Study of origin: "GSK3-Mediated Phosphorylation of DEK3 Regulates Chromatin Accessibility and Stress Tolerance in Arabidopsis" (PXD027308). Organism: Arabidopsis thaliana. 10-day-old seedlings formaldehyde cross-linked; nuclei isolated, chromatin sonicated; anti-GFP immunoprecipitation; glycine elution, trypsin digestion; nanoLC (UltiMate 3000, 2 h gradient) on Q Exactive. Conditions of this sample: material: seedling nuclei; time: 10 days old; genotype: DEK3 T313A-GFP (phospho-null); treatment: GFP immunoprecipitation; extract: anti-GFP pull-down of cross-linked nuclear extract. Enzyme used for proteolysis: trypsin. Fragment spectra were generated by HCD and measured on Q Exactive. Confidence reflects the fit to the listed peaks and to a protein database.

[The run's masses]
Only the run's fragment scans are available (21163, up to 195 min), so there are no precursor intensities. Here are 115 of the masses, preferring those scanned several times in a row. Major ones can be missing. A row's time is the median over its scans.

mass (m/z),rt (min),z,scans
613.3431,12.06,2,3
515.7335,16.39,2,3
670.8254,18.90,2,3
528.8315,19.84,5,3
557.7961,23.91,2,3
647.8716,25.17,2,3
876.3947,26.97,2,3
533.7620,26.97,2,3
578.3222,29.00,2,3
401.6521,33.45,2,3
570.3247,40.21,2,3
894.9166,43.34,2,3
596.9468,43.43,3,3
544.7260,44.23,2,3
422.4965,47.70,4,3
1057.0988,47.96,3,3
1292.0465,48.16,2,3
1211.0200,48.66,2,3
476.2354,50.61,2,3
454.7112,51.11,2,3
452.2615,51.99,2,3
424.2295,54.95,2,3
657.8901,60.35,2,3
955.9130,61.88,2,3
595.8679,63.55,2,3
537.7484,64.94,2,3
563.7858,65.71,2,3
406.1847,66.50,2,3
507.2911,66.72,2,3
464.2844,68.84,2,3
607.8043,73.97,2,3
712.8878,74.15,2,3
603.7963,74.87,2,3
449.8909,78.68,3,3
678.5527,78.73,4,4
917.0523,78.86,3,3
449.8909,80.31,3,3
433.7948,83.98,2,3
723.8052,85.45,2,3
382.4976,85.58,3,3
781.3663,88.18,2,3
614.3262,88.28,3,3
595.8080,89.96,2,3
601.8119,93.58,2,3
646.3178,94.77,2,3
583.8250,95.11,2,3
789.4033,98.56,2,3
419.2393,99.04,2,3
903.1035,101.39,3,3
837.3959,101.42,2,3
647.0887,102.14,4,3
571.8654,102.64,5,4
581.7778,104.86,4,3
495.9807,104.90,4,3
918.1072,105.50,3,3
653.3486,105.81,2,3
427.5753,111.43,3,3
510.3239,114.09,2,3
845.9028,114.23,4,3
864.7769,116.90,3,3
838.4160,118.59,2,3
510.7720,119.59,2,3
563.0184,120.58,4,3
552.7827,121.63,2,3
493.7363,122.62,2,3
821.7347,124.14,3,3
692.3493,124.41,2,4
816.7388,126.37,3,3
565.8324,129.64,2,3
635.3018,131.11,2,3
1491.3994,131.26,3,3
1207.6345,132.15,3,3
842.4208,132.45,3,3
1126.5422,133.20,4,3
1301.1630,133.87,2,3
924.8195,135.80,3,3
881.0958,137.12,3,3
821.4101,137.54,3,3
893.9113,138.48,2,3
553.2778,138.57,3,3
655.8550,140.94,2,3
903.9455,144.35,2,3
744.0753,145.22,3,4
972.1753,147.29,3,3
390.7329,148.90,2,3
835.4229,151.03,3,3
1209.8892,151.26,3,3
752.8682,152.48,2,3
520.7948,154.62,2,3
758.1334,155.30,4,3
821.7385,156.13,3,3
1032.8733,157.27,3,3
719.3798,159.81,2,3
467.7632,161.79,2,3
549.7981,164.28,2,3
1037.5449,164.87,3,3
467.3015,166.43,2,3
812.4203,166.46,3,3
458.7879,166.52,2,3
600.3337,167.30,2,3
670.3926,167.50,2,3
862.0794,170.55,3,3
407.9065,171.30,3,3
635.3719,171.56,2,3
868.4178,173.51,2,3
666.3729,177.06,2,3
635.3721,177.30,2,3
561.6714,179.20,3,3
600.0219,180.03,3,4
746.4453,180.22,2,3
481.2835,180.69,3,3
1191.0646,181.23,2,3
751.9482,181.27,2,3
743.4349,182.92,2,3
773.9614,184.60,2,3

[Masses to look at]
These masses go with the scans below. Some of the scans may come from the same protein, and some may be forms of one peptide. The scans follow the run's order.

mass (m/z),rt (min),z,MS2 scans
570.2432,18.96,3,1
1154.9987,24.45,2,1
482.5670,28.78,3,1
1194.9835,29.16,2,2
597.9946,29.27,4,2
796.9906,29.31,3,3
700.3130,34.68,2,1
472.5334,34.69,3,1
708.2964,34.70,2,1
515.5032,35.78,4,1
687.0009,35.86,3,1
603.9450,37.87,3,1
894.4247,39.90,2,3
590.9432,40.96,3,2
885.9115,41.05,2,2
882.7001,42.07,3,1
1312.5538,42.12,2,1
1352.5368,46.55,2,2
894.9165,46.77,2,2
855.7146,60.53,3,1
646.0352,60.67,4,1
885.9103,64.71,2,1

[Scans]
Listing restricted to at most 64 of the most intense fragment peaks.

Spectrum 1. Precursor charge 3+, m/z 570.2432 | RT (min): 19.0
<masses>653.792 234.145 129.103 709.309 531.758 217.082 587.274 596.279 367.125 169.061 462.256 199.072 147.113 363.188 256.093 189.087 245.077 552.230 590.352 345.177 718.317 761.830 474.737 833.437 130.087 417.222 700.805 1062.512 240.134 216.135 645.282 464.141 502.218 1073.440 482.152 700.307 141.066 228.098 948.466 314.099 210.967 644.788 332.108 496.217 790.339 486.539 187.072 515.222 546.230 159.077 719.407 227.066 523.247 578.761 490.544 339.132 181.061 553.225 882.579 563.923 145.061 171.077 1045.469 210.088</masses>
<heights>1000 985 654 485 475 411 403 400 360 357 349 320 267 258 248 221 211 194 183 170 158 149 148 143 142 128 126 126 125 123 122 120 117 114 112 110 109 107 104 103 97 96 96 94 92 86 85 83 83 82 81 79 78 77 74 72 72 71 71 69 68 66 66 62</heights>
Top candidate: EGSEDENDNEKVESK
Estimated confidence: 99%
Assigned peaks:
| m/z | ion |
|---|---|
| 129.103 | y1-H2O |
| 130.087 | y1-NH3 |
| 145.061 | int(GS) |
| 147.113 | y1 |
| 159.077 | a2 |
| 169.061 | b2-H2O |
| 187.072 | b2 |
| 189.087 | int(SE-CO) |
| 199.072 | int(SE-H2O) |
| 216.135 | y2-H2O |
| 217.082 | int(SE) |
| 227.066 | int(ED-H2O) |
| 234.145 | y2 |
| 245.077 | int(ED) |
| 256.093 | b3-H2O |
| 314.099 | int(SED-H2O) |
| 332.108 | int(SED) |
| 345.177 | y3-H2O |
| 363.188 | y3 |
| 417.222 | y7^2+ |
| 462.256 | y4 |
| 474.737 | y8^2+ |
| 523.247 | y9-NH3^2+ |
| 531.758 | y9^2+ |
| 587.274 | y10-H2O^2+ |
| 590.352 | y5 |
| 596.279 | y10^2+ |
| 644.788 | y11-H2O^2+ |
| 645.282 | y11-NH3^2+ |
| 653.792 | y11^2+ |
| 709.309 | y12-H2O^2+ |
| 718.317 | y12^2+ |
| 761.830 | y13^2+ |
| 790.339 | y14^2+ |
| 833.437 | y7 |
| 948.466 | y8 |
| 1062.512 | y9 |

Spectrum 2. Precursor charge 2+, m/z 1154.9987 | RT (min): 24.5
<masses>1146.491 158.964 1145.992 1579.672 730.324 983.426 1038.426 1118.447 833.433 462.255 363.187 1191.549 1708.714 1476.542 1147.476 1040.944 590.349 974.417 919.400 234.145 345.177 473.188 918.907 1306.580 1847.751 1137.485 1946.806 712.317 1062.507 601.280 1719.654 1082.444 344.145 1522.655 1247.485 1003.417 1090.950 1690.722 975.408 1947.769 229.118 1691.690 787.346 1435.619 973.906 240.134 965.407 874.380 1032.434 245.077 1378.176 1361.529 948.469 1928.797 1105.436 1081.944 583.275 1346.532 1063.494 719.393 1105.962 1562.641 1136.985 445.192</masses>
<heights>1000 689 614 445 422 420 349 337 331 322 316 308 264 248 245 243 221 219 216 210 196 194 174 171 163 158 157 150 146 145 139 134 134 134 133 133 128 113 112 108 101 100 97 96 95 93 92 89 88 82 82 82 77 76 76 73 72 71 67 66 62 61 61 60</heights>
Compared with scan 1, the neutral mass is about 600.28 Da heavier. The peaks in common include that scan's y2, y3, y4, y5, y7, y8 and y9. Moved by the same mass: that scan's b2 to 787.346 (b7 here).
Top candidate: VEDEKEGSEDENDNEKVESK
Estimated confidence: 99%
Assigned peaks:
| m/z | ion |
|---|---|
| 229.118 | b2 |
| 234.145 | y2 |
| 245.077 | int(ED) |
| 344.145 | b3 |
| 345.177 | y3-H2O |
| 363.187 | y3 |
| 445.192 | a4 |
| 462.255 | y4 |
| 473.188 | b4 |
| 583.275 | b5-H2O |
| 590.349 | y5 |
| 601.280 | b5 |
| 712.317 | b6-H2O |
| 719.393 | y6 |
| 730.324 | b6 |
| 787.346 | b7 |
| 833.433 | y7 |
| 874.380 | b8 |
| 918.907 | y16^2+ |
| 948.469 | y8 |
| 973.906 | b17^2+ |
| 974.417 | y17-H2O^2+ |
| 983.426 | y17^2+ |
| 1003.417 | b9 |
| 1032.434 | y18-NH3^2+ |
| 1038.426 | b18^2+ |
| 1040.944 | y18^2+ |
| 1062.507 | y9 |
| 1081.944 | b19^2+ |
| 1082.444 | b19^2+ iso1 |
| 1118.447 | b10 |
| 1145.992 | parent-H2O^2+ |
| 1146.491 | parent-NH3^2+ |
| 1191.549 | y10 |
| 1247.485 | b11 |
| 1306.580 | y11 |
| 1361.529 | b12 |
| 1435.619 | y12 |
| 1522.655 | y13 |
| 1562.641 | y14-NH3 |
| 1579.672 | y14 |
| 1691.690 | y15-NH3 |
| 1708.714 | y15 |
| 1719.654 | b15 |
| 1847.751 | b16 |
| 1928.797 | b17-H2O |
| 1946.806 | b17 |

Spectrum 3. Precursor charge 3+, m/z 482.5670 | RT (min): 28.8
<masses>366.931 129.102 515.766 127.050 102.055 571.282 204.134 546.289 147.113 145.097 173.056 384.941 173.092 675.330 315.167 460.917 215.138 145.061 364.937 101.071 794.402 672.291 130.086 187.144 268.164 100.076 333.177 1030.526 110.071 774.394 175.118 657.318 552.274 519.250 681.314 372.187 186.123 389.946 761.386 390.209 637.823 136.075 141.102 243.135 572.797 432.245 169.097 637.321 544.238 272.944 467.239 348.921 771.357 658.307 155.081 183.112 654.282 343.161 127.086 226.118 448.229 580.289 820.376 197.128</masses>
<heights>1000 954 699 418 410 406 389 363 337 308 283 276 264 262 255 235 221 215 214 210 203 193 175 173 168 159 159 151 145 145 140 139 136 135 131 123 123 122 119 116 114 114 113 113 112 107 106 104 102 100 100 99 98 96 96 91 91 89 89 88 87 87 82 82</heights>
Top candidate: GDENKQVENVEGK
Estimated confidence: 99%
Assigned peaks:
| m/z | ion |
|---|---|
| 101.071 | Q immonium |
| 102.055 | E immonium |
| 129.102 | y1-H2O |
| 130.086 | y1-NH3 |
| 145.061 | a2 |
| 147.113 | y1 |
| 173.056 | b2 |
| 186.123 | y2-H2O |
| 204.134 | y2 |
| 315.167 | y3-H2O |
| 333.177 | y3 |
| 343.161 | int(VEN) |
| 372.187 | int(ENK) |
| 432.245 | y4 |
| 544.238 | b5 |
| 546.289 | y5 |
| 572.797 | y10^2+ |
| 637.321 | y11^2+ |
| 637.823 | y11^2+ iso1 |
| 654.282 | b6-H2O |
| 657.318 | y6-H2O |
| 658.307 | y6-NH3 |
| 672.291 | b6 |
| 675.330 | y6 |
| 771.357 | b7 |
| 774.394 | y7 |

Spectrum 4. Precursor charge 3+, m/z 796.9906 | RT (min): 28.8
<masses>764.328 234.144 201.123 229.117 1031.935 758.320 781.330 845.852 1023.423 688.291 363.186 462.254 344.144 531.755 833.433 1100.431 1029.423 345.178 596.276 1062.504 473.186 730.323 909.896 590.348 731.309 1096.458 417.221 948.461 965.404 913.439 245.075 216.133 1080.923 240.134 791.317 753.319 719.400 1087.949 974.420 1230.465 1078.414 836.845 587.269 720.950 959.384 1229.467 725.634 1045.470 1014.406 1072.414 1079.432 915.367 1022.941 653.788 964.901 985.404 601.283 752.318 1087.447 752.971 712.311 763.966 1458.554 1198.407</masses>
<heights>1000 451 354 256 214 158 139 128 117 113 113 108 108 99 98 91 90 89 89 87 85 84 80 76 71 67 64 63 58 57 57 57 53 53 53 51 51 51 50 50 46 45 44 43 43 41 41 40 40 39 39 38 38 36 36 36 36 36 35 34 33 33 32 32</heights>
Against scan 2, this peptide measures about 79.97 Da heavier. The peaks in common include scan 2's b6, y2, y3, y4, y5, y7, y8 and y9. Shifted by that mass, divided by the ion's charge: scan 2's b10 to 1198.407, b18^2+ to 1078.414, y18^2+ to 1080.923.
Top candidate: VEDEKEGS(ph)EDENDNEKVESK
Estimated confidence: 95%
Assigned peaks:
| m/z | ion |
|---|---|
| 201.123 | a2 |
| 216.133 | y2-H2O |
| 229.117 | b2 |
| 234.144 | y2 |
| 245.075 | int(ED) |
| 344.144 | b3 |
| 345.178 | y3-H2O |
| 363.186 | y3 |
| 417.221 | y7^2+ |
| 462.254 | y4 |
| 473.186 | b4 |
| 531.755 | y9^2+ |
| 587.269 | y10-H2O^2+ |
| 590.348 | y5 |
| 596.276 | y10^2+ |
| 601.283 | b5 |
| 653.788 | y11^2+ |
| 712.311 | b6-H2O |
| 720.950 | y18^3+ |
| 730.323 | b6 |
| 763.966 | y19^3+ |
| 764.328 | parent-H3PO4^3+ |
| 781.330 | y14-H3PO4^2+ |
| 791.317 | parent-NH3^3+ |
| 833.433 | y7 |
| 845.852 | y15-H3PO4^2+ |
| 909.896 | y16-H3PO4^2+ |
| 915.367 | b16-H3PO4^2+ |
| 948.461 | y8 |
| 964.901 | b17-H3PO4^2+ |
| 965.404 | b17-H3PO4^2+ iso1 |
| 974.420 | y17-H3PO4^2+ |
| 985.404 | b9-H3PO4 |
| 1014.406 | y17-H2O^2+ |
| 1029.423 | b18-H3PO4^2+ |
| 1031.935 | y18-H3PO4^2+ |
| 1045.470 | y9-NH3 |
| 1062.504 | y9 |
| 1072.414 | y18-NH3^2+ |
| 1078.414 | b18^2+ |
| 1080.923 | y18^2+ |
| 1096.458 | y19-H3PO4^2+ |
| 1100.431 | b10-H3PO4 |
| 1198.407 | b10 |
| 1229.467 | b11-H3PO4 |
| 1230.465 | b11-H3PO4 iso1 |
| 1458.554 | b13-H3PO4 |

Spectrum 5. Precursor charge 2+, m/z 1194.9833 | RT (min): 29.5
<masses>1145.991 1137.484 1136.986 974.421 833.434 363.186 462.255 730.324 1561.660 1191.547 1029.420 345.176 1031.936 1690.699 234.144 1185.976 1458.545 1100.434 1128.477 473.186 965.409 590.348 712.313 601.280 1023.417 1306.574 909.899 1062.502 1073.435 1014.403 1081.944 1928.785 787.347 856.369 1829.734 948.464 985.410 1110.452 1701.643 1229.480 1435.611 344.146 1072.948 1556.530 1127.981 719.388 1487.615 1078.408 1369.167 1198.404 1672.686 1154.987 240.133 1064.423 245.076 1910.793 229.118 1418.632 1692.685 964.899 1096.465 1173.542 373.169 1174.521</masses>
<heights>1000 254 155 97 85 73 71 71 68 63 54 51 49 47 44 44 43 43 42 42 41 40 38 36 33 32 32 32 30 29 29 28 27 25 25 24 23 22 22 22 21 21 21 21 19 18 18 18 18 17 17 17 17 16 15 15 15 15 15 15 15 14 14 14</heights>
The same neutral mass as scan 4, in a different charge state. Shared peaks include scan 4's b18^2+, y2, y3, y4, y5, y7, y8 and y9.
Top candidate: VEDEKEGS(ph)EDENDNEKVESK
Estimated confidence: 99%
Assigned peaks:
| m/z | ion |
|---|---|
| 229.118 | b2 |
| 234.144 | y2 |
| 245.076 | int(ED) |
| 344.146 | b3 |
| 345.176 | y3-H2O |
| 363.186 | y3 |
| 373.169 | int(DEK) |
| 462.255 | y4 |
| 473.186 | b4 |
| 590.348 | y5 |
| 601.280 | b5 |
| 712.313 | b6-H2O |
| 719.388 | y6 |
| 730.324 | b6 |
| 787.347 | b7 |
| 833.434 | y7 |
| 856.369 | b8-H3PO4 |
| 909.899 | y16-H3PO4^2+ |
| 948.464 | y8 |
| 964.899 | b17-H3PO4^2+ |
| 974.421 | y17-H3PO4^2+ |
| 985.410 | b9-H3PO4 |
| 1014.403 | y17-H2O^2+ |
| 1023.417 | y17^2+ |
| 1029.420 | b18-H3PO4^2+ |
| 1031.936 | y18-H3PO4^2+ |
| 1062.502 | y9 |
| 1072.948 | b19-H3PO4^2+ |
| 1078.408 | b18^2+ |
| 1096.465 | y19-H3PO4^2+ |
| 1100.434 | b10-H3PO4 |
| 1145.991 | parent-H3PO4^2+ |
| 1173.542 | y10-H2O |
| 1174.521 | y10-NH3 |
| 1185.976 | parent-H2O^2+ |
| 1191.547 | y10 |
| 1198.404 | b10 |
| 1229.480 | b11-H3PO4 |
| 1306.574 | y11 |
| 1435.611 | y12 |
| 1458.545 | b13-H3PO4 |
| 1556.530 | b13 |
| 1561.660 | y14-H3PO4 |
| 1690.699 | y15-H3PO4 |
| 1701.643 | b15-H3PO4 |
| 1829.734 | b16-H3PO4 |
| 1928.785 | b17-H3PO4 |

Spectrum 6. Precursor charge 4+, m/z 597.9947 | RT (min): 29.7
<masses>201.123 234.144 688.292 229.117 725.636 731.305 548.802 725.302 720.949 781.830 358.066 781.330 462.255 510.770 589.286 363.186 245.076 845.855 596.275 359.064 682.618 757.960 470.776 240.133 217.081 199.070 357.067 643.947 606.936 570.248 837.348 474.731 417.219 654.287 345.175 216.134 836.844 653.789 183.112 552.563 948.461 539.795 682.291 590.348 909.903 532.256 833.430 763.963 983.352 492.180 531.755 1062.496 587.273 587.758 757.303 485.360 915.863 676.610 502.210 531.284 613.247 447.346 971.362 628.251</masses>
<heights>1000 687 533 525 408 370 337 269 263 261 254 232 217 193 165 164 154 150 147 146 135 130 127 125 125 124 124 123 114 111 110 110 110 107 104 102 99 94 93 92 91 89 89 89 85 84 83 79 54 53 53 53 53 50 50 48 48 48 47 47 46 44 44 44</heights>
Same neutral mass as scan 4, at another charge. The peaks in common include that scan's y7^2+, y8, y9, y9^2+, y10^2+, y11^2+, y18^3+ and y19^3+.
Top candidate: VEDEKEGS(ph)EDENDNEKVESK
Estimated confidence: 95%
Assigned peaks:
| m/z | ion |
|---|---|
| 199.070 | int(ES-H2O) |
| 201.123 | a2 |
| 216.134 | y2-H2O |
| 217.081 | int(ES) |
| 229.117 | b2 |
| 234.144 | y2 |
| 245.076 | int(ED) |
| 345.175 | y3-H2O |
| 363.186 | y3 |
| 417.219 | y7^2+ |
| 462.255 | y4 |
| 474.731 | y8^2+ |
| 502.210 | int(EDEK) |
| 531.755 | y9^2+ |
| 587.273 | y10-H2O^2+ |
| 587.758 | y10-NH3^2+ |
| 590.348 | y5 |
| 596.275 | y10^2+ |
| 653.789 | y11^2+ |
| 654.287 | y11^2+ iso1 |
| 720.949 | y18^3+ |
| 763.963 | y19^3+ |
| 781.330 | y14-H3PO4^2+ |
| 781.830 | y14-H3PO4^2+ iso1 |
| 833.430 | y7 |
| 845.855 | y15-H3PO4^2+ |
| 909.903 | y16-H3PO4^2+ |
| 948.461 | y8 |
| 1062.496 | y9 |

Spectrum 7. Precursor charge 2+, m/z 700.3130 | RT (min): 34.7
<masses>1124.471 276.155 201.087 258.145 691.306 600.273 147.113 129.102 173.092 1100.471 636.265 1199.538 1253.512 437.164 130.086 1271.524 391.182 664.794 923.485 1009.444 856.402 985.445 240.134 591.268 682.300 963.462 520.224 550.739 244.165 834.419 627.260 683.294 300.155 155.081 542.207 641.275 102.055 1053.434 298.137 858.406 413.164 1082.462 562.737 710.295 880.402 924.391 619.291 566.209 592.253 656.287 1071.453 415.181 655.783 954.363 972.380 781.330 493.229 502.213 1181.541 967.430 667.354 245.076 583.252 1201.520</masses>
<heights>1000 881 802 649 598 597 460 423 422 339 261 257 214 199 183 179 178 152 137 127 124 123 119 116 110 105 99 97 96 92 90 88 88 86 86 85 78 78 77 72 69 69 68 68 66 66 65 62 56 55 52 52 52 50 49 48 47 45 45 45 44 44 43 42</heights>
Top candidate: AEVDESKVEDEK with a sodium ion in place of a proton (+21.982 Da); the site is not settled
Estimated confidence: 90%
Assigned peaks:
| m/z | ion |
|---|---|
| 102.055 | E immonium |
| 129.102 | y1-H2O |
| 130.086 | y1-NH3 |
| 147.113 | y1 |
| 173.092 | a2 |
| 201.087 | b2 |
| 245.076 | int(ED) |
| 258.145 | y2-H2O |
| 276.155 | y2 |
| 300.155 | b3 |
| 391.182 | y3 |
| 437.164 | b4 |
| 502.213 | y4-H2O |
| 520.224 | y4 |
| 550.739 | y9^2+ |
| 562.737 | b10^2+ |
| 566.209 | b5 |
| 591.268 | y10-H2O^2+ |
| 600.273 | y10^2+ |
| 619.291 | y5 |
| 627.260 | b11^2+ |
| 655.783 | y11-H2O^2+ |
| 656.287 | y11-NH3^2+ |
| 664.794 | y11^2+ |
| 691.306 | parent-H2O^2+ |
| 781.330 | b7 |
| 834.419 | y7 |
| 880.402 | b8 |
| 963.462 | y8 |
| 1009.444 | b9 |
| 1082.462 | y9-H2O |
| 1100.471 | y9 |
| 1124.471 | b10 |
| 1199.538 | y10 |
| 1253.512 | b11 |

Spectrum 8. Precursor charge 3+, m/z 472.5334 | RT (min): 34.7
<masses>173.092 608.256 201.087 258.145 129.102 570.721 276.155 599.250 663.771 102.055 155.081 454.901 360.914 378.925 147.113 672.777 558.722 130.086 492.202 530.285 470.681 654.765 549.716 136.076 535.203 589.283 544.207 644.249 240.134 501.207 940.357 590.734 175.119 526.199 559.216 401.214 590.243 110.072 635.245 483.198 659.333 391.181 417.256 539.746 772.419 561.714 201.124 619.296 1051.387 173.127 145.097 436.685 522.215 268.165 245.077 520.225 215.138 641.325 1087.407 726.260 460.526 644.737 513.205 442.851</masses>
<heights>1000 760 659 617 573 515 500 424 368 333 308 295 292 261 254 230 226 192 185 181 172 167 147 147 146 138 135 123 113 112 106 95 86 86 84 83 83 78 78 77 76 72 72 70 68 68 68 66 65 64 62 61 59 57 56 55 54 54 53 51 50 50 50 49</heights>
Against scan 7, the neutral mass is about 15.97 Da heavier. Shared peaks include scan 7's b2, y1, y2, y3, y4 and y5. Shifted by that mass, divided by the ion's charge: scan 7's b10^2+ to 570.721, b11^2+ to 635.245, y9^2+ to 558.722, y10^2+ to 608.256, y11^2+ to 672.777.
Top candidate: AEVDESKVEDEK + a calcium ion in place of two protons (+37.947 Da) (site open)
Estimated confidence: 90%
Assigned peaks:
| m/z | ion |
|---|---|
| 102.055 | E immonium |
| 129.102 | y1-H2O |
| 130.086 | y1-NH3 |
| 147.113 | y1 |
| 173.092 | a2 |
| 201.087 | b2 |
| 245.077 | int(ED) |
| 258.145 | y2-H2O |
| 276.155 | y2 |
| 391.181 | y3 |
| 492.202 | y8-H2O^2+ |
| 501.207 | y8^2+ |
| 513.205 | b9^2+ |
| 520.225 | y4 |
| 549.716 | y9-H2O^2+ |
| 558.722 | y9^2+ |
| 561.714 | b10-H2O^2+ |
| 570.721 | b10^2+ |
| 599.250 | y10-H2O^2+ |
| 608.256 | y10^2+ |
| 619.296 | y5 |
| 635.245 | b11^2+ |
| 663.771 | y11-H2O^2+ |
| 672.777 | y11^2+ |

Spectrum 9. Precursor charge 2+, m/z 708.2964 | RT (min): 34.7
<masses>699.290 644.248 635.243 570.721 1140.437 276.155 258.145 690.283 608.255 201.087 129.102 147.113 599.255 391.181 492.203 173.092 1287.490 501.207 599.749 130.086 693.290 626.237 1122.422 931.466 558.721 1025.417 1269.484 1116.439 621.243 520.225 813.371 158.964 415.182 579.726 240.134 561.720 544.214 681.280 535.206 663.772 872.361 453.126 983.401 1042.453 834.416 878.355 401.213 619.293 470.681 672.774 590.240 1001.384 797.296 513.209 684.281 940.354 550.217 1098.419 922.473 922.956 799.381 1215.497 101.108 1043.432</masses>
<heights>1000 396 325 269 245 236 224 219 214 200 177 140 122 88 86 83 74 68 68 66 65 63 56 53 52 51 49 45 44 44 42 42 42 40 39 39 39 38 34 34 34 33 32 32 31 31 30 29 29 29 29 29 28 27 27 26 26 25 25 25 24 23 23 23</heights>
The same neutral mass as scan 8, in a different charge state and at about the same time. Shared peaks include that scan's y2, y3, y4, y5, y8^2+, y9^2+, y10^2+ and y11^2+.
Top candidate: AEVDESKVEDEK + a calcium ion in place of two protons (+37.947 Da) (site open)
Estimated confidence: 90%
Assigned peaks:
| m/z | ion |
|---|---|
| 101.108 | K immonium |
| 129.102 | y1-H2O |
| 130.086 | y1-NH3 |
| 147.113 | y1 |
| 173.092 | a2 |
| 201.087 | b2 |
| 258.145 | y2-H2O |
| 276.155 | y2 |
| 391.181 | y3 |
| 415.182 | b4 |
| 492.203 | y8-H2O^2+ |
| 501.207 | y8^2+ |
| 513.209 | b9^2+ |
| 520.225 | y4 |
| 558.721 | y9^2+ |
| 561.720 | b10-H2O^2+ |
| 570.721 | b10^2+ |
| 599.255 | y10-H2O^2+ |
| 608.255 | y10^2+ |
| 619.293 | y5 |
| 626.237 | b11-H2O^2+ |
| 635.243 | b11^2+ |
| 663.772 | y11-H2O^2+ |
| 672.774 | y11^2+ |
| 699.290 | parent-H2O^2+ |
| 797.296 | b7 |
| 834.416 | y7 |
| 878.355 | b8-H2O |
| 983.401 | y8-H2O |
| 1025.417 | b9 |
| 1098.419 | y9-H2O |
| 1116.439 | y9 |
| 1122.422 | b10-H2O |
| 1140.437 | b10 |
| 1215.497 | y10 |
| 1269.484 | b11 |

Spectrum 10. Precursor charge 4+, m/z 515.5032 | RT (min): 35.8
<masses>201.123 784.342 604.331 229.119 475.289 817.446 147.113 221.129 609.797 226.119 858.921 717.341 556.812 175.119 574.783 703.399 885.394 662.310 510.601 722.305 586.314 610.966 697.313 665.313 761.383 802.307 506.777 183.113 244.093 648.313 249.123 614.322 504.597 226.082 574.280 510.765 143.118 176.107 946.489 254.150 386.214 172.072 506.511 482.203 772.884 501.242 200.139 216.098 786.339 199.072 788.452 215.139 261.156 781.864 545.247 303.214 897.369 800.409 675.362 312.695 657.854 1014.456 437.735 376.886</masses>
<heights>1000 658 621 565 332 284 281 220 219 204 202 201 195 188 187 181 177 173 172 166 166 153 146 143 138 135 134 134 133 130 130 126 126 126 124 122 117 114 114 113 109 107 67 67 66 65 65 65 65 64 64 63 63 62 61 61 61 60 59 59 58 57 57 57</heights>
Top candidate: VENGDENKQVENVEGK(me)EK
Estimated confidence: 40%
Also possible: VENGDENKQVENVEGKE(me)K [40%]; something else [20%]
The peaks do not settle the modification site.
Assigned peaks (best match):
| m/z | ion |
|---|---|
| 147.113 | y1 |
| 172.072 | int(NG) |
| 200.139 | int(GK(me)) |
| 201.123 | a2 |
| 216.098 | int(EN-CO) |
| 226.082 | int(EN-H2O) |
| 229.119 | b2 |
| 244.093 | int(EN) |
| 475.289 | y4 |
| 586.314 | y5-H2O |
| 604.331 | y5 |
| 610.966 | y16^3+ |
| 703.399 | y6 |
| 784.342 | b14-NH3^2+ |
| 800.409 | y7-NH3 |
| 817.446 | y7 |
| 858.921 | y15^2+ |
| 946.489 | y8 |
| 1014.456 | b9 |

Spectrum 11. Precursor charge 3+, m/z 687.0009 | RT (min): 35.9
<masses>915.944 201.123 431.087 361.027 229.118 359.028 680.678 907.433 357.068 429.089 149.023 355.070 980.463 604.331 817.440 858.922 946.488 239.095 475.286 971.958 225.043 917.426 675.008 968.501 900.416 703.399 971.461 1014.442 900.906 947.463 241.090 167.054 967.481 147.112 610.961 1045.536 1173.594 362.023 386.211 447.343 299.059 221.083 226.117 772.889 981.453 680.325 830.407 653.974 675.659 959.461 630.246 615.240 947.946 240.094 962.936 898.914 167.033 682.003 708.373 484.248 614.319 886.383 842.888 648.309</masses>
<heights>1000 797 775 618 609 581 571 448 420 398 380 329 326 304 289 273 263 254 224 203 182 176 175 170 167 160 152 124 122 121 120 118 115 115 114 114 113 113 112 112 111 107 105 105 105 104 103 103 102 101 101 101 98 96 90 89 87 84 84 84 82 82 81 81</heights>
Top candidate: VENGDENKQVENVEGK(me)EK
Estimated confidence: 45%
Also possible: VENGDENKQVENVEGKE(me)K [45%]; something else [10%]
The peaks do not settle the modification site.
Assigned peaks (best match):
| m/z | ion |
|---|---|
| 147.112 | y1 |
| 201.123 | a2 |
| 229.118 | b2 |
| 475.286 | y4 |
| 604.331 | y5 |
| 610.961 | y16^3+ |
| 653.974 | y17^3+ |
| 703.399 | y6 |
| 708.373 | y12^2+ |
| 772.889 | y13^2+ |
| 817.440 | y7 |
| 830.407 | y14^2+ |
| 858.922 | y15^2+ |
| 886.383 | b8 |
| 907.433 | y16-NH3^2+ |
| 915.944 | y16^2+ |
| 946.488 | y8 |
| 947.946 | b17-H2O^2+ |
| 971.461 | y17-H2O^2+ |
| 971.958 | y17-NH3^2+ |
| 980.463 | y17^2+ |
| 1014.442 | b9 |
| 1045.536 | y9 |
| 1173.594 | y10 |

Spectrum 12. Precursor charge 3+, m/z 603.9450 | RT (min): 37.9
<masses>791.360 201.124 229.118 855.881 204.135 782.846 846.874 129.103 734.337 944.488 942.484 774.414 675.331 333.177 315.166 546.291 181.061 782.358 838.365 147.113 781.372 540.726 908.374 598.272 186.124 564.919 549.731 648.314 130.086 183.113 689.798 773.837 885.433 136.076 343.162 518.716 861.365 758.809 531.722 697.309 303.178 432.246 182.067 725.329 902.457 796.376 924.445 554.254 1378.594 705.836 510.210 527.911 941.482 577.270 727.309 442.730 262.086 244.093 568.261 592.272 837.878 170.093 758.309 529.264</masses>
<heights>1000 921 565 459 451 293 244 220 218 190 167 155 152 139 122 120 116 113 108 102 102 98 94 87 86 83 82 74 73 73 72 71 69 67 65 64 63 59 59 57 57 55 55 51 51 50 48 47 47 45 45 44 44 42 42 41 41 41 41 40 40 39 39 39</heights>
Top candidate: no peptide assigned

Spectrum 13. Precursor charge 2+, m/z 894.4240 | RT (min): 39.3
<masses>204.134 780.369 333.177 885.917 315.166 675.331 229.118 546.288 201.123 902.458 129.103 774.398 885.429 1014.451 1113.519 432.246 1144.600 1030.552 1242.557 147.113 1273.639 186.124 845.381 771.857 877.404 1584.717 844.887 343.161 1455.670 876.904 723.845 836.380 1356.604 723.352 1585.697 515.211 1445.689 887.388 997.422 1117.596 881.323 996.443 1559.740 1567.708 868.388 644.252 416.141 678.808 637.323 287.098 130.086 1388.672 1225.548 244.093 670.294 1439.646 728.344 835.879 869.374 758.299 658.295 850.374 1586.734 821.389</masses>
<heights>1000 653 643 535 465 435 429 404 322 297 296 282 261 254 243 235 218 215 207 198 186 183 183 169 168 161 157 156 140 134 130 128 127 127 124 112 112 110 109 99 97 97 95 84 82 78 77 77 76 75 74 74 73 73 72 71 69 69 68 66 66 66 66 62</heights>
Against scan 3, the neutral mass is about 342.15 Da heavier. Shared peaks include scan 3's y1, y2, y3, y4, y5, y6, y7 and y11^2+. Moved by the same mass: that scan's b2 to 515.211 (b5 here), b6 to 1014.451 (b9 here), b7 to 1113.519 (b10 here).
Top candidate: VENGDENKQVENVEGK
Estimated confidence: 99%
Assigned peaks:
| m/z | ion |
|---|---|
| 129.103 | y1-H2O |
| 130.086 | y1-NH3 |
| 147.113 | y1 |
| 186.124 | y2-H2O |
| 201.123 | a2 |
| 204.134 | y2 |
| 229.118 | b2 |
| 244.093 | int(EN) |
| 287.098 | int(NGD) |
| 315.166 | a3 |
| 333.177 | y3 |
| 343.161 | b3 |
| 416.141 | int(ENGD) |
| 432.246 | y4 |
| 515.211 | b5 |
| 546.288 | y5 |
| 637.323 | y11^2+ |
| 644.252 | b6 |
| 670.294 | b12-NH3^2+ |
| 675.331 | y6 |
| 678.808 | b12^2+ |
| 723.352 | y13^2+ |
| 728.344 | b13^2+ |
| 758.299 | b7 |
| 771.857 | y14-NH3^2+ |
| 774.398 | y7 |
| 780.369 | y14^2+ |
| 835.879 | y15-H2O^2+ |
| 836.380 | y15-NH3^2+ |
| 844.887 | y15^2+ |
| 845.381 | y15^2+ iso1 |
| 868.388 | b8-H2O |
| 885.429 | parent-H2O^2+ |
| 885.917 | parent-NH3^2+ |
| 902.458 | y8 |
| 996.443 | b9-H2O |
| 997.422 | b9-NH3 |
| 1014.451 | b9 |
| 1030.552 | y9 |
| 1113.519 | b10 |
| 1144.600 | y10 |
| 1242.557 | b11 |
| 1273.639 | y11 |
| 1356.604 | b12 |
| 1388.672 | y12 |
| 1445.689 | y13 |
| 1455.670 | b13 |
| 1559.740 | y14 |
| 1584.717 | b14 |

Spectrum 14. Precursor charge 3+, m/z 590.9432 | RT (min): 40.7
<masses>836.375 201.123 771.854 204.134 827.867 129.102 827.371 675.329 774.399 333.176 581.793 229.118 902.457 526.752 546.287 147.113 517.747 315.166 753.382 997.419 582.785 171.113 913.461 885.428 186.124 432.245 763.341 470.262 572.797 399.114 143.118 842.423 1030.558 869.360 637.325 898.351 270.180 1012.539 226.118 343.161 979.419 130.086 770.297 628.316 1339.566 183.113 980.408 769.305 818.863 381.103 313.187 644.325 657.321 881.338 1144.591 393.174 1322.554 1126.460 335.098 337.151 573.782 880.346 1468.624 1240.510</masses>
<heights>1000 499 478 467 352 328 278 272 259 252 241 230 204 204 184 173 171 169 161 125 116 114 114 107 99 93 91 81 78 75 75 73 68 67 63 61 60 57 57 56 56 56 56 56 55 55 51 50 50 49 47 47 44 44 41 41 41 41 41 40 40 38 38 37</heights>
Against scan 13, this peptide measures about 17.03 Da lighter. Recurring here: that scan's y4, y5, y6, y7, y8, y9, y10 and y11^2+. Moved by the same mass, divided by the ion's charge: that scan's b9 to 997.419, b12 to 1339.566, y14^2+ to 771.854, y15^2+ to 836.375.
Top candidate: VEN(-nh3)GDENKQVENVEGK
Estimated confidence: 55%
Also possible: something else [45%]
Assigned peaks:
| m/z | ion |
|---|---|
| 129.102 | y1-H2O |
| 130.086 | y1-NH3 |
| 147.113 | y1 |
| 186.124 | y2-H2O |
| 201.123 | a2 |
| 204.134 | y2 |
| 229.118 | b2 |
| 315.166 | y3-H2O |
| 333.176 | y3 |
| 343.161 | int(VEN) |
| 399.114 | int(EN(-nh3)GD) |
| 432.245 | y4 |
| 546.287 | y5 |
| 572.797 | y10^2+ |
| 628.316 | y11-H2O^2+ |
| 637.325 | y11^2+ |
| 657.321 | y6-H2O |
| 675.329 | y6 |
| 763.341 | y14-NH3^2+ |
| 771.854 | y14^2+ |
| 774.399 | y7 |
| 827.371 | y15-H2O^2+ |
| 827.867 | y15-NH3^2+ |
| 836.375 | y15^2+ |
| 869.360 | b8 |
| 885.428 | y8-NH3 |
| 902.457 | y8 |
| 979.419 | b9-H2O |
| 997.419 | b9 |
| 1012.539 | y9-H2O |
| 1030.558 | y9 |
| 1144.591 | y10 |
| 1322.554 | b12-NH3 |
| 1339.566 | b12 |

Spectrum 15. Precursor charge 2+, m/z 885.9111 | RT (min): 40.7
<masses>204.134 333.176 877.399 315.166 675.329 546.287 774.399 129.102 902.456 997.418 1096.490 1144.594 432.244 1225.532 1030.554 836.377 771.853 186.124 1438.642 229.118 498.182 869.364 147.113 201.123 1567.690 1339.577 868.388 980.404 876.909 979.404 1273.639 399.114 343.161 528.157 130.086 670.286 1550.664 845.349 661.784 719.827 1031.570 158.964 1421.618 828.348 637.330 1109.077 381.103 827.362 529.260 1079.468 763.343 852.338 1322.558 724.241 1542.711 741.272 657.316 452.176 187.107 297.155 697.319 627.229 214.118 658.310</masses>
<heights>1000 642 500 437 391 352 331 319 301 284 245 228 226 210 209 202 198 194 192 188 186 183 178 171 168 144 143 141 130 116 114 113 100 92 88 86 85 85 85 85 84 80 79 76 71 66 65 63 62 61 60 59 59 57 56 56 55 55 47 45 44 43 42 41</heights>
Top candidate: VEN(-nh3)GDENKQVENVEGK
Estimated confidence: 45%
Also possible: something else [55%]
Assigned peaks:
| m/z | ion |
|---|---|
| 129.102 | y1-H2O |
| 130.086 | y1-NH3 |
| 147.113 | y1 |
| 186.124 | y2-H2O |
| 187.107 | y2-NH3 |
| 201.123 | a2 |
| 204.134 | y2 |
| 214.118 | int(NV) |
| 229.118 | b2 |
| 315.166 | y3-H2O |
| 333.176 | y3 |
| 343.161 | int(VEN) |
| 399.114 | int(EN(-nh3)GD) |
| 432.244 | y4 |
| 498.182 | b5 |
| 529.260 | y5-NH3 |
| 546.287 | y5 |
| 627.229 | b6 |
| 637.330 | y11^2+ |
| 657.316 | y6-H2O |
| 658.310 | y6-NH3 |
| 661.784 | b12-NH3^2+ |
| 670.286 | b12^2+ |
| 675.329 | y6 |
| 719.827 | b13^2+ |
| 724.241 | b7-NH3 |
| 741.272 | b7 |
| 763.343 | y14-NH3^2+ |
| 771.853 | y14^2+ |
| 774.399 | y7 |
| 827.362 | y15-H2O^2+ |
| 836.377 | y15^2+ |
| 852.338 | b8-NH3 |
| 869.364 | b8 |
| 876.909 | parent-H2O^2+ |
| 877.399 | parent-NH3^2+ |
| 902.456 | y8 |
| 979.404 | b9-H2O |
| 980.404 | b9-NH3 |
| 997.418 | b9 |
| 1030.554 | y9 |
| 1079.468 | b10-NH3 |
| 1096.490 | b10 |
| 1144.594 | y10 |
| 1225.532 | b11 |
| 1273.639 | y11 |
| 1322.558 | b12-NH3 |
| 1339.577 | b12 |
| 1421.618 | b13-NH3 |
| 1438.642 | b13 |
| 1542.711 | y14 |
| 1550.664 | b14-NH3 |
| 1567.690 | b14 |

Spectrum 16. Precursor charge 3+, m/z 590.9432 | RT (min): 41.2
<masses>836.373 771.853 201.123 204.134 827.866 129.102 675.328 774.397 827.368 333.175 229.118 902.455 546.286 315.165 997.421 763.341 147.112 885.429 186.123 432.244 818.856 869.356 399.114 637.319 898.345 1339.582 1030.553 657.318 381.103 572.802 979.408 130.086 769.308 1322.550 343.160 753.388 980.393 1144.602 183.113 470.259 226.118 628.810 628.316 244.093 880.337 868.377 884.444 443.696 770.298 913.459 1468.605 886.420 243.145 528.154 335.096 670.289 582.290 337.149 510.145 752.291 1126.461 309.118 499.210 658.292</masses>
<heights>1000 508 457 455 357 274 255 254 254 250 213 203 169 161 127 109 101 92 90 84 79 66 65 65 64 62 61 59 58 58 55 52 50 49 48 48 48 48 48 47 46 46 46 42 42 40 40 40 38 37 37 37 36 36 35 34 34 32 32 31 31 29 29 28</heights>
Top candidate: VEN(-nh3)GDENKQVENVEGK
Estimated confidence: 40%
Also possible: VENGDEN(-nh3)KQVENVEGK [10%]; something else [50%]
The peaks do not settle the modification site.
Assigned peaks (best match):
| m/z | ion |
|---|---|
| 129.102 | y1-H2O |
| 130.086 | y1-NH3 |
| 147.112 | y1 |
| 186.123 | y2-H2O |
| 201.123 | a2 |
| 204.134 | y2 |
| 229.118 | b2 |
| 243.145 | int(NK) |
| 244.093 | int(EN) |
| 315.165 | y3-H2O |
| 333.175 | y3 |
| 343.160 | int(VEN) |
| 399.114 | int(EN(-nh3)GD) |
| 432.244 | y4 |
| 499.210 | b9^2+ |
| 546.286 | y5 |
| 572.802 | y10^2+ |
| 628.316 | y11-H2O^2+ |
| 628.810 | y11-NH3^2+ |
| 637.319 | y11^2+ |
| 657.318 | y6-H2O |
| 670.289 | b12^2+ |
| 675.328 | y6 |
| 763.341 | y14-NH3^2+ |
| 771.853 | y14^2+ |
| 774.397 | y7 |
| 827.368 | y15-H2O^2+ |
| 827.866 | y15-NH3^2+ |
| 836.373 | y15^2+ |
| 869.356 | b8 |
| 884.444 | y8-H2O |
| 885.429 | y8-NH3 |
| 902.455 | y8 |
| 979.408 | b9-H2O |
| 980.393 | b9-NH3 |
| 997.421 | b9 |
| 1030.553 | y9 |
| 1144.602 | y10 |
| 1322.550 | b12-NH3 |
| 1339.582 | b12 |

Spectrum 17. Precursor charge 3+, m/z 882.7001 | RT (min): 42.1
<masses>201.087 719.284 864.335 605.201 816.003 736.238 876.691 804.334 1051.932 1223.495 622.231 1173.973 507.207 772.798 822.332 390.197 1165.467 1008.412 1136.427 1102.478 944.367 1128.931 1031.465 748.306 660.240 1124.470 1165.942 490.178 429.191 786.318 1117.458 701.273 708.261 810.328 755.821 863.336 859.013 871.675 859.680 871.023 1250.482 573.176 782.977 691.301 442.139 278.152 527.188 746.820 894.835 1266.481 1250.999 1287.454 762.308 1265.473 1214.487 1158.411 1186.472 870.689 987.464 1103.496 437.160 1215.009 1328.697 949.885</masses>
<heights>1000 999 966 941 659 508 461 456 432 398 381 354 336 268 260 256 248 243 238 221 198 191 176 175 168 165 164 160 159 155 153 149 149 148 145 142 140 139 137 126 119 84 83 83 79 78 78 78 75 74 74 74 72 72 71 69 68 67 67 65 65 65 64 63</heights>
Against scan 7, the neutral mass is about 1246.47 Da heavier. Recurring here: that scan's b2. Shifted by that mass, divided by the ion's charge: that scan's b11^2+ to 1250.482 (b22^2+ here), y9^2+ to 1173.973 (y20^2+ here), y10^2+ to 1223.495 (y21^2+ here).
Top candidate: AEVDESKVEDEKEGSEDENDNEK + a sodium ion in place of a proton (+21.982 Da) (site open)
Estimated confidence: 90%
Assigned peaks:
| m/z | ion |
|---|---|
| 201.087 | b2 |
| 390.197 | y3 |
| 691.301 | b12^2+ |
| 746.820 | b13-H2O^2+ |
| 748.306 | y6 |
| 755.821 | b13^2+ |
| 772.798 | y13^2+ |
| 782.977 | y20^3+ |
| 816.003 | y21^3+ |
| 859.013 | y22^3+ |
| 863.336 | y7 |
| 876.691 | parent-H2O^3+ |
| 894.835 | y15^2+ |
| 944.367 | y16^2+ |
| 949.885 | b17^2+ |
| 987.464 | b9 |
| 1008.412 | y17^2+ |
| 1051.932 | y18^2+ |
| 1102.478 | b10 |
| 1128.931 | b20^2+ |
| 1136.427 | y10 |
| 1165.467 | y20-NH3^2+ |
| 1173.973 | y20^2+ |
| 1214.487 | y21-H2O^2+ |
| 1223.495 | y21^2+ |
| 1250.482 | b22^2+ |
| 1265.473 | y11 |
| 1266.481 | y11 iso1 |

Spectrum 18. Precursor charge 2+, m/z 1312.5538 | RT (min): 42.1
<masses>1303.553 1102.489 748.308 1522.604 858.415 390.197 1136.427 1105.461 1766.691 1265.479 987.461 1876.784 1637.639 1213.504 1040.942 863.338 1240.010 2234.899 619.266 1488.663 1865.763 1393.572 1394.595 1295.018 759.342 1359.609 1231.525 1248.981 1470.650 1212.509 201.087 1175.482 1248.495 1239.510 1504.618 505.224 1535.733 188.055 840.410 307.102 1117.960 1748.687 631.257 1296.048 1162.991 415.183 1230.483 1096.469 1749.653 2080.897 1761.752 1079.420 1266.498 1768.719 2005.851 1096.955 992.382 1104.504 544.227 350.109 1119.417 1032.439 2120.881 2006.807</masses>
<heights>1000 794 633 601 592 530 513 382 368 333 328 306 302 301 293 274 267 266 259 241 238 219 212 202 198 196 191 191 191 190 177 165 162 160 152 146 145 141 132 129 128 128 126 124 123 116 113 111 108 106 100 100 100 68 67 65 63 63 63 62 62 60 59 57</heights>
Against scan 17, this peptide measures about 21.99 Da lighter. Shared peaks include that scan's b2, b9, b10, y3, y6, y7, y10 and y11. Moved by the same mass, divided by the ion's charge: that scan's b20^2+ to 1117.960, b22^2+ to 1239.510, y18^2+ to 1040.942, y20^2+ to 1162.991, y21^2+ to 1212.509.
Top candidate: AEVDESKVEDEKEGSEDENDNEK
Estimated confidence: 99%
Assigned peaks:
| m/z | ion |
|---|---|
| 201.087 | b2 |
| 390.197 | y3 |
| 415.183 | b4 |
| 505.224 | y4 |
| 544.227 | b5 |
| 619.266 | y5 |
| 631.257 | b6 |
| 748.308 | y6 |
| 759.342 | b7 |
| 840.410 | b8-H2O |
| 858.415 | b8 |
| 863.338 | y7 |
| 987.461 | b9 |
| 992.382 | y8 |
| 1032.439 | y18-NH3^2+ |
| 1040.942 | y18^2+ |
| 1079.420 | y9 |
| 1096.469 | y19-H2O^2+ |
| 1096.955 | y19-NH3^2+ |
| 1102.489 | b10 |
| 1105.461 | y19^2+ |
| 1117.960 | b20^2+ |
| 1119.417 | y10-NH3 |
| 1136.427 | y10 |
| 1162.991 | y20^2+ |
| 1212.509 | y21^2+ |
| 1213.504 | b11-H2O |
| 1230.483 | b22-H2O^2+ |
| 1231.525 | b11 |
| 1239.510 | b22^2+ |
| 1240.010 | b22^2+ iso1 |
| 1265.479 | y11 |
| 1303.553 | parent-H2O^2+ |
| 1359.609 | b12 |
| 1393.572 | y12 |
| 1470.650 | b13-H2O |
| 1488.663 | b13 |
| 1504.618 | y13-H2O |
| 1522.604 | y13 |
| 1637.639 | y14 |
| 1748.687 | y15-H2O |
| 1749.653 | y15-NH3 |
| 1761.752 | b16 |
| 1766.691 | y15 |
| 1865.763 | y16 |
| 1876.784 | b17 |
| 2005.851 | b18 |
| 2080.897 | y18 |
| 2234.899 | b20 |

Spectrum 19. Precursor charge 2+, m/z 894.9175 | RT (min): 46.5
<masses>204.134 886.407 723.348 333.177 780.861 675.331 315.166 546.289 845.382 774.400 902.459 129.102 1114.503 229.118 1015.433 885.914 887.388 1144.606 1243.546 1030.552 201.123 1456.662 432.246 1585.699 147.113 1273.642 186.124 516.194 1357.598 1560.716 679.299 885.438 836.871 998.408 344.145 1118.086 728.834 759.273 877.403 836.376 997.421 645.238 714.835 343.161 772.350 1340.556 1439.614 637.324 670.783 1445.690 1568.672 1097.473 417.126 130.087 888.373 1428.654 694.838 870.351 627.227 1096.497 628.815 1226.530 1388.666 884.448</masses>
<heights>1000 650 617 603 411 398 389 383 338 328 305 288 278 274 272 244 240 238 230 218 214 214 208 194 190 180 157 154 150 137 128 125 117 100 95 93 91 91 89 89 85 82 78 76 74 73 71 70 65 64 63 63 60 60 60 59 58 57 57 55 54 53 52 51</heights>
Against scan 13, this peptide measures about 0.99 Da heavier. The peaks in common include scan 13's y8, y9, y10, y11, y11^2+, y12, y13 and y13^2+. Moved by the same mass: scan 13's b3 to 344.145, b5 to 516.194, b6 to 645.238, b7 to 759.273, b9 to 1015.433.
Top candidate: VEN(deam)GDENKQVENVEGK
Estimated confidence: 99%
Assigned peaks:
| m/z | ion |
|---|---|
| 129.102 | y1-H2O |
| 130.087 | y1-NH3 |
| 147.113 | y1 |
| 186.124 | y2-H2O |
| 201.123 | a2 |
| 204.134 | y2 |
| 229.118 | b2 |
| 315.166 | y3-H2O |
| 333.177 | y3 |
| 343.161 | int(VEN) |
| 344.145 | b3 |
| 417.126 | int(EN(deam)GD) |
| 432.246 | y4 |
| 516.194 | b5 |
| 546.289 | y5 |
| 627.227 | b6-H2O |
| 628.815 | y11-NH3^2+ |
| 637.324 | y11^2+ |
| 645.238 | b6 |
| 670.783 | b12-NH3^2+ |
| 675.331 | y6 |
| 679.299 | b12^2+ |
| 694.838 | y12^2+ |
| 714.835 | y13-NH3^2+ |
| 723.348 | y13^2+ |
| 728.834 | b13^2+ |
| 759.273 | b7 |
| 772.350 | y14-NH3^2+ |
| 774.400 | y7 |
| 780.861 | y14^2+ |
| 836.376 | y15-H2O^2+ |
| 836.871 | y15-NH3^2+ |
| 845.382 | y15^2+ |
| 870.351 | b8-NH3 |
| 884.448 | y8-H2O |
| 885.438 | y8-NH3 |
| 885.914 | parent-H2O^2+ |
| 886.407 | parent-NH3^2+ |
| 902.459 | y8 |
| 997.421 | b9-H2O |
| 998.408 | b9-NH3 |
| 1015.433 | b9 |
| 1030.552 | y9 |
| 1096.497 | b10-H2O |
| 1097.473 | b10-NH3 |
| 1114.503 | b10 |
| 1144.606 | y10 |
| 1226.530 | b11-NH3 |
| 1243.546 | b11 |
| 1273.642 | y11 |
| 1340.556 | b12-NH3 |
| 1357.598 | b12 |
| 1388.666 | y12 |
| 1428.654 | y13-NH3 |
| 1445.690 | y13 |
| 1456.662 | b13 |
| 1560.716 | y14 |
| 1568.672 | b14-NH3 |
| 1585.699 | b14 |

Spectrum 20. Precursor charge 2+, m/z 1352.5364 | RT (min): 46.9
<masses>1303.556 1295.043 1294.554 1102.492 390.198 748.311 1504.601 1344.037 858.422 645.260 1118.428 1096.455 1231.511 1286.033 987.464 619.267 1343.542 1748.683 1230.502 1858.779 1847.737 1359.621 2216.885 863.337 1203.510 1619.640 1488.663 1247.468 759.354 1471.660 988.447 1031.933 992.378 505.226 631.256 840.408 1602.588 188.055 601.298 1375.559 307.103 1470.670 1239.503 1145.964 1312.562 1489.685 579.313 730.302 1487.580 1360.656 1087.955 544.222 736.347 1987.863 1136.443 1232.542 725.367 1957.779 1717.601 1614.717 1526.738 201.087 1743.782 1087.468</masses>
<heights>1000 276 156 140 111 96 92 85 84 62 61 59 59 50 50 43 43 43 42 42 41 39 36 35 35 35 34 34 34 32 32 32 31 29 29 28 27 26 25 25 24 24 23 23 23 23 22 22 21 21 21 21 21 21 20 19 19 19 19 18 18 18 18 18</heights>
Against scan 18, the neutral mass is about 79.97 Da heavier. Recurring here: scan 18's b12, b13, y3, y4, y5, y6, y7 and y8. Shifted by that mass: scan 18's y13 to 1602.588, y14 to 1717.601.
Top candidate: AEVDESKVEDEKEGS(ph)EDENDNEK
Estimated confidence: 98%
Assigned peaks:
| m/z | ion |
|---|---|
| 201.087 | b2 |
| 390.198 | y3 |
| 505.226 | y4 |
| 544.222 | b5 |
| 619.267 | y5 |
| 631.256 | b6 |
| 730.302 | y6-H2O |
| 748.311 | y6 |
| 759.354 | b7 |
| 840.408 | b8-H2O |
| 858.422 | b8 |
| 863.337 | y7 |
| 987.464 | b9 |
| 992.378 | y8 |
| 1031.933 | y18-H3PO4^2+ |
| 1096.455 | y19-H3PO4^2+ |
| 1102.492 | b10 |
| 1118.428 | y10-H3PO4 |
| 1136.443 | y19-H2O^2+ |
| 1203.510 | y21-H3PO4^2+ |
| 1230.502 | b22-H3PO4^2+ |
| 1247.468 | y11-H3PO4 |
| 1303.556 | parent-H3PO4^2+ |
| 1343.542 | parent-H2O^2+ |
| 1344.037 | parent-NH3^2+ |
| 1359.621 | b12 |
| 1375.559 | y12-H3PO4 |
| 1470.670 | b13-H2O |
| 1471.660 | b13-NH3 |
| 1488.663 | b13 |
| 1504.601 | y13-H3PO4 |
| 1602.588 | y13 |
| 1614.717 | b15-H3PO4 |
| 1619.640 | y14-H3PO4 |
| 1717.601 | y14 |
| 1748.683 | y15-H3PO4 |
| 1847.737 | y16-H3PO4 |
| 1858.779 | b17-H3PO4 |
| 2216.885 | b20-H3PO4 |

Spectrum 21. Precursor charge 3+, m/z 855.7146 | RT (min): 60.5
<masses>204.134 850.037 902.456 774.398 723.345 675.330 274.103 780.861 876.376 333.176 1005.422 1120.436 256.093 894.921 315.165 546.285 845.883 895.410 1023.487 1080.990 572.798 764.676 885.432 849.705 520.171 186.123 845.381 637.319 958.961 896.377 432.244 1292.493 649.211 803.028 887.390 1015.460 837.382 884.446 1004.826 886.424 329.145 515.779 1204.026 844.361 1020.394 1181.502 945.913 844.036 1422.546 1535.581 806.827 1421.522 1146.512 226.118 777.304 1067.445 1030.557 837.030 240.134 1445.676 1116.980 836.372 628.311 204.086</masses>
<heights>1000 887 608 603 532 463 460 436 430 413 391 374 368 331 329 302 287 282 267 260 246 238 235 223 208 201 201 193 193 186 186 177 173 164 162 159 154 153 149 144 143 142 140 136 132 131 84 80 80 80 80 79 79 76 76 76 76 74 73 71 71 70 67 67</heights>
Against scan 19, the neutral mass is about 776.30 Da heavier. Shared peaks include that scan's y7, y8, y9, y11^2+, y13, y13^2+, y14^2+ and y15^2+. Moved by the same mass: that scan's b2 to 1005.422 (b9 here), b3 to 1120.436 (b10 here), b5 to 1292.493 (b12 here), b6 to 1421.522 (b13 here), b7 to 1535.581 (b14 here).
Top candidate: GTDMDEKVEN(deam)GDENKQVENVEGK
Estimated confidence: 99%
Assigned peaks:
| m/z | ion |
|---|---|
| 186.123 | y2-H2O |
| 204.134 | y2 |
| 256.093 | b3-H2O |
| 274.103 | b3 |
| 315.165 | y3-H2O |
| 333.176 | y3 |
| 432.244 | y4 |
| 515.779 | y9^2+ |
| 520.171 | b5 |
| 546.285 | y5 |
| 572.798 | y10^2+ |
| 628.311 | y11-H2O^2+ |
| 637.319 | y11^2+ |
| 649.211 | b6 |
| 675.330 | y6 |
| 723.345 | y13^2+ |
| 764.676 | y20^3+ |
| 774.398 | y7 |
| 777.304 | b7 |
| 780.861 | y14^2+ |
| 836.372 | y15-H2O^2+ |
| 845.381 | y15^2+ |
| 845.883 | y15^2+ iso1 |
| 849.705 | parent-H2O^3+ |
| 850.037 | parent-NH3^3+ |
| 876.376 | b8 |
| 884.446 | y8-H2O |
| 885.432 | y8-NH3 |
| 894.921 | y16^2+ |
| 896.377 | b16^2+ |
| 902.456 | y8 |
| 945.913 | b17^2+ |
| 958.961 | y17^2+ |
| 1005.422 | b9 |
| 1023.487 | y18^2+ |
| 1030.557 | y9 |
| 1067.445 | b19^2+ |
| 1080.990 | y19^2+ |
| 1116.980 | b20^2+ |
| 1120.436 | b10 |
| 1146.512 | y20^2+ |
| 1181.502 | b21^2+ |
| 1204.026 | y21^2+ |
| 1292.493 | b12 |
| 1421.522 | b13 |
| 1445.676 | y13 |
| 1535.581 | b14 |

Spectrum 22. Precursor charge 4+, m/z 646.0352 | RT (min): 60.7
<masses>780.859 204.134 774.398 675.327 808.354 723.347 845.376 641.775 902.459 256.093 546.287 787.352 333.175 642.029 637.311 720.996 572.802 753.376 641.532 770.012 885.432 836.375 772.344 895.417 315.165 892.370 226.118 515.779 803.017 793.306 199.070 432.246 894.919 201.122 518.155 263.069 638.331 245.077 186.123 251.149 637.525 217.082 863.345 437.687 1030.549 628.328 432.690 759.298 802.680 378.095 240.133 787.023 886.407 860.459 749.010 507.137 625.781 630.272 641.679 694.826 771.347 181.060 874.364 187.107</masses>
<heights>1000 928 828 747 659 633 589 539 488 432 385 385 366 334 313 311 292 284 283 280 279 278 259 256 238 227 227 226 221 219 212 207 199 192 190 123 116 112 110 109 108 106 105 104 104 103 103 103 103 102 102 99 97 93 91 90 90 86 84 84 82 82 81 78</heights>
Relative to scan 21, this peptide measures about 15.99 Da heavier. Shared peaks include scan 21's y9, y9^2+, y10^2+, y11^2+, y13^2+, y14^2+, y15^2+ and y16^2+. Shifted by that mass, divided by the ion's charge: that scan's b7 to 793.306, b8 to 892.370, y20^3+ to 770.012.
Top candidate: GTDM(ox)DEKVEN(deam)GDENKQVENVEGK
Estimated confidence: 99%
Assigned peaks:
| m/z | ion |
|---|---|
| 186.123 | y2-H2O |
| 187.107 | y2-NH3 |
| 199.070 | int(TD-H2O) |
| 204.134 | y2 |
| 217.082 | int(TD) |
| 245.077 | int(DE) |
| 256.093 | b3-H2O |
| 263.069 | int(DM(ox)) |
| 315.165 | y3-H2O |
| 333.175 | y3 |
| 378.095 | int(DM(ox)D) |
| 432.246 | y4 |
| 437.687 | b8-H2O^2+ |
| 507.137 | int(DM(ox)DE) |
| 515.779 | y9^2+ |
| 518.155 | b5-H2O |
| 546.287 | y5 |
| 572.802 | y10^2+ |
| 628.328 | y11-H2O^2+ |
| 637.311 | y11^2+ |
| 641.532 | parent-H2O^4+ |
| 641.775 | parent-NH3^4+ |
| 642.029 | parent-NH3^4+ iso1 |
| 675.327 | y6 |
| 694.826 | y12^2+ |
| 720.996 | y19^3+ |
| 723.347 | y13^2+ |
| 770.012 | y20^3+ |
| 772.344 | y14-NH3^2+ |
| 774.398 | y7 |
| 780.859 | y14^2+ |
| 793.306 | b7 |
| 808.354 | y21^3+ |
| 836.375 | y15-H2O^2+ |
| 845.376 | y15^2+ |
| 874.364 | b8-H2O |
| 885.432 | y8-NH3 |
| 886.407 | y16-NH3^2+ |
| 892.370 | b8 |
| 894.919 | y16^2+ |
| 895.417 | y16^2+ iso1 |
| 902.459 | y8 |
| 1030.549 | y9 |

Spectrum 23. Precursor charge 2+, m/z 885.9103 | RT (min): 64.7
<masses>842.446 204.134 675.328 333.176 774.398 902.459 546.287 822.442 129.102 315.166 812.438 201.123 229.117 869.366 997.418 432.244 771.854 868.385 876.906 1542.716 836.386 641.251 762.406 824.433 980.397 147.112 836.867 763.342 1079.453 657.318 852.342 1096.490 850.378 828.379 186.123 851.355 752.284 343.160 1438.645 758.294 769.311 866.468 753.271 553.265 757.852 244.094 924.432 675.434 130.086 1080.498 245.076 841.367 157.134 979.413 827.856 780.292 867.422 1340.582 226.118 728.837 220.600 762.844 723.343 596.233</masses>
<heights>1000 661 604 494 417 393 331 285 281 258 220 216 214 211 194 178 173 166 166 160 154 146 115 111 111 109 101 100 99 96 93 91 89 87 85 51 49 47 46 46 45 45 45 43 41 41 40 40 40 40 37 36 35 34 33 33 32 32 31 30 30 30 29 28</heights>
Top candidate: VENGDEN(-nh3)KQVENVEGK
Estimated confidence: 45%
Also possible: VEN(-nh3)GDENKQVENVEGK [10%]; VENGDENKQ(-nh3)VENVEGK [10%]; something else [35%]
The peaks do not settle the modification site.
Assigned peaks (best match):
| m/z | ion |
|---|---|
| 129.102 | y1-H2O |
| 130.086 | y1-NH3 |
| 147.112 | y1 |
| 186.123 | y2-H2O |
| 201.123 | a2 |
| 204.134 | y2 |
| 226.118 | int(N(-nh3)K) |
| 229.117 | b2 |
| 244.094 | int(EN) |
| 245.076 | int(DE) |
| 315.166 | a3 |
| 333.176 | y3 |
| 343.160 | b3 |
| 432.244 | y4 |
| 546.287 | y5 |
| 657.318 | y6-H2O |
| 675.328 | y6 |
| 762.844 | y14-H2O^2+ |
| 763.342 | y14-NH3^2+ |
| 771.854 | y14^2+ |
| 774.398 | y7 |
| 827.856 | y15-NH3^2+ |
| 841.367 | a8 |
| 851.355 | b8-H2O |
| 852.342 | b8-NH3 |
| 869.366 | b8 |
| 876.906 | parent-H2O^2+ |
| 902.459 | y8 |
| 979.413 | b9-H2O |
| 980.397 | b9-NH3 |
| 997.418 | b9 |
| 1079.453 | b10-NH3 |
| 1096.490 | b10 |
| 1438.645 | b13 |

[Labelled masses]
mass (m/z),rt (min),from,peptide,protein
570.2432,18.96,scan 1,EGSEDENDNEKVESK,DEK3
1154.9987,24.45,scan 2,VEDEKEGSEDENDNEKVESK,DEK3
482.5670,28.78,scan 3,GDENKQVENVEGK,DEK3
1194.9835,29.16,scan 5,VEDEKEGS(ph)EDENDNEKVESK,DEK3
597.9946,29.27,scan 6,VEDEKEGS(ph)EDENDNEKVESK,DEK3
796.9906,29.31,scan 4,VEDEKEGS(ph)EDENDNEKVESK,DEK3
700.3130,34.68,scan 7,"AEVDESKVEDEK plus a sodium ion in place of a proton (+21.982 Da), site not determined",DEK3
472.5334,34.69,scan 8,"AEVDESKVEDEK and a calcium ion in place of two protons (+37.947 Da), position not fixed by the fragments",DEK3
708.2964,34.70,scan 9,AEVDESKVEDEK with a calcium ion in place of two protons (+37.947 Da) (unlocalised),DEK3
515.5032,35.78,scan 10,VENGDENKQVENVEGK(me)EK (site uncertain),DEK3
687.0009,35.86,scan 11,VENGDENKQVENVEGK(me)EK (site uncertain),DEK3
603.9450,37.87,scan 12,unlabelled,-
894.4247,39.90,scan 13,VENGDENKQVENVEGK,DEK3
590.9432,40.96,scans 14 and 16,VEN(-nh3)GDENKQVENVEGK (uncertain),"DEK3, if the peptide is right"
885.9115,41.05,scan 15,VEN(-nh3)GDENKQVENVEGK (only a guess),"DEK3, if the peptide is right"
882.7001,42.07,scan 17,AEVDESKVEDEKEGSEDENDNEK with a sodium ion in place of a proton (+21.982 Da); the site is not settled,DEK3
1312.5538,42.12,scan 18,AEVDESKVEDEKEGSEDENDNEK,DEK3
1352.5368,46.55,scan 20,AEVDESKVEDEKEGS(ph)EDENDNEK,DEK3
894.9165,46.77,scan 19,VEN(deam)GDENKQVENVEGK,DEK3
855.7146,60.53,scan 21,GTDMDEKVEN(deam)GDENKQVENVEGK,DEK3
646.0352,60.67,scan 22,GTDM(ox)DEKVEN(deam)GDENKQVENVEGK,DEK3
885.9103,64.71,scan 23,VENGDEN(-nh3)KQVENVEGK (only a guess),"DEK3, if the peptide is right"

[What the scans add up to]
- Scans 1, 2, 3, 4, 5, 6, 7, 8, 9, 10, 11, 13, 17, 18, 19, 20, 21 and 22: 8 peptides of DEK domain-containing chromatin-associated protein 3 (DEK3, Q9SUA1). These scans cover residues 193-217 and 233-259 of its 763 residues. Scans 14, 15, 16 and 23 may belong here too.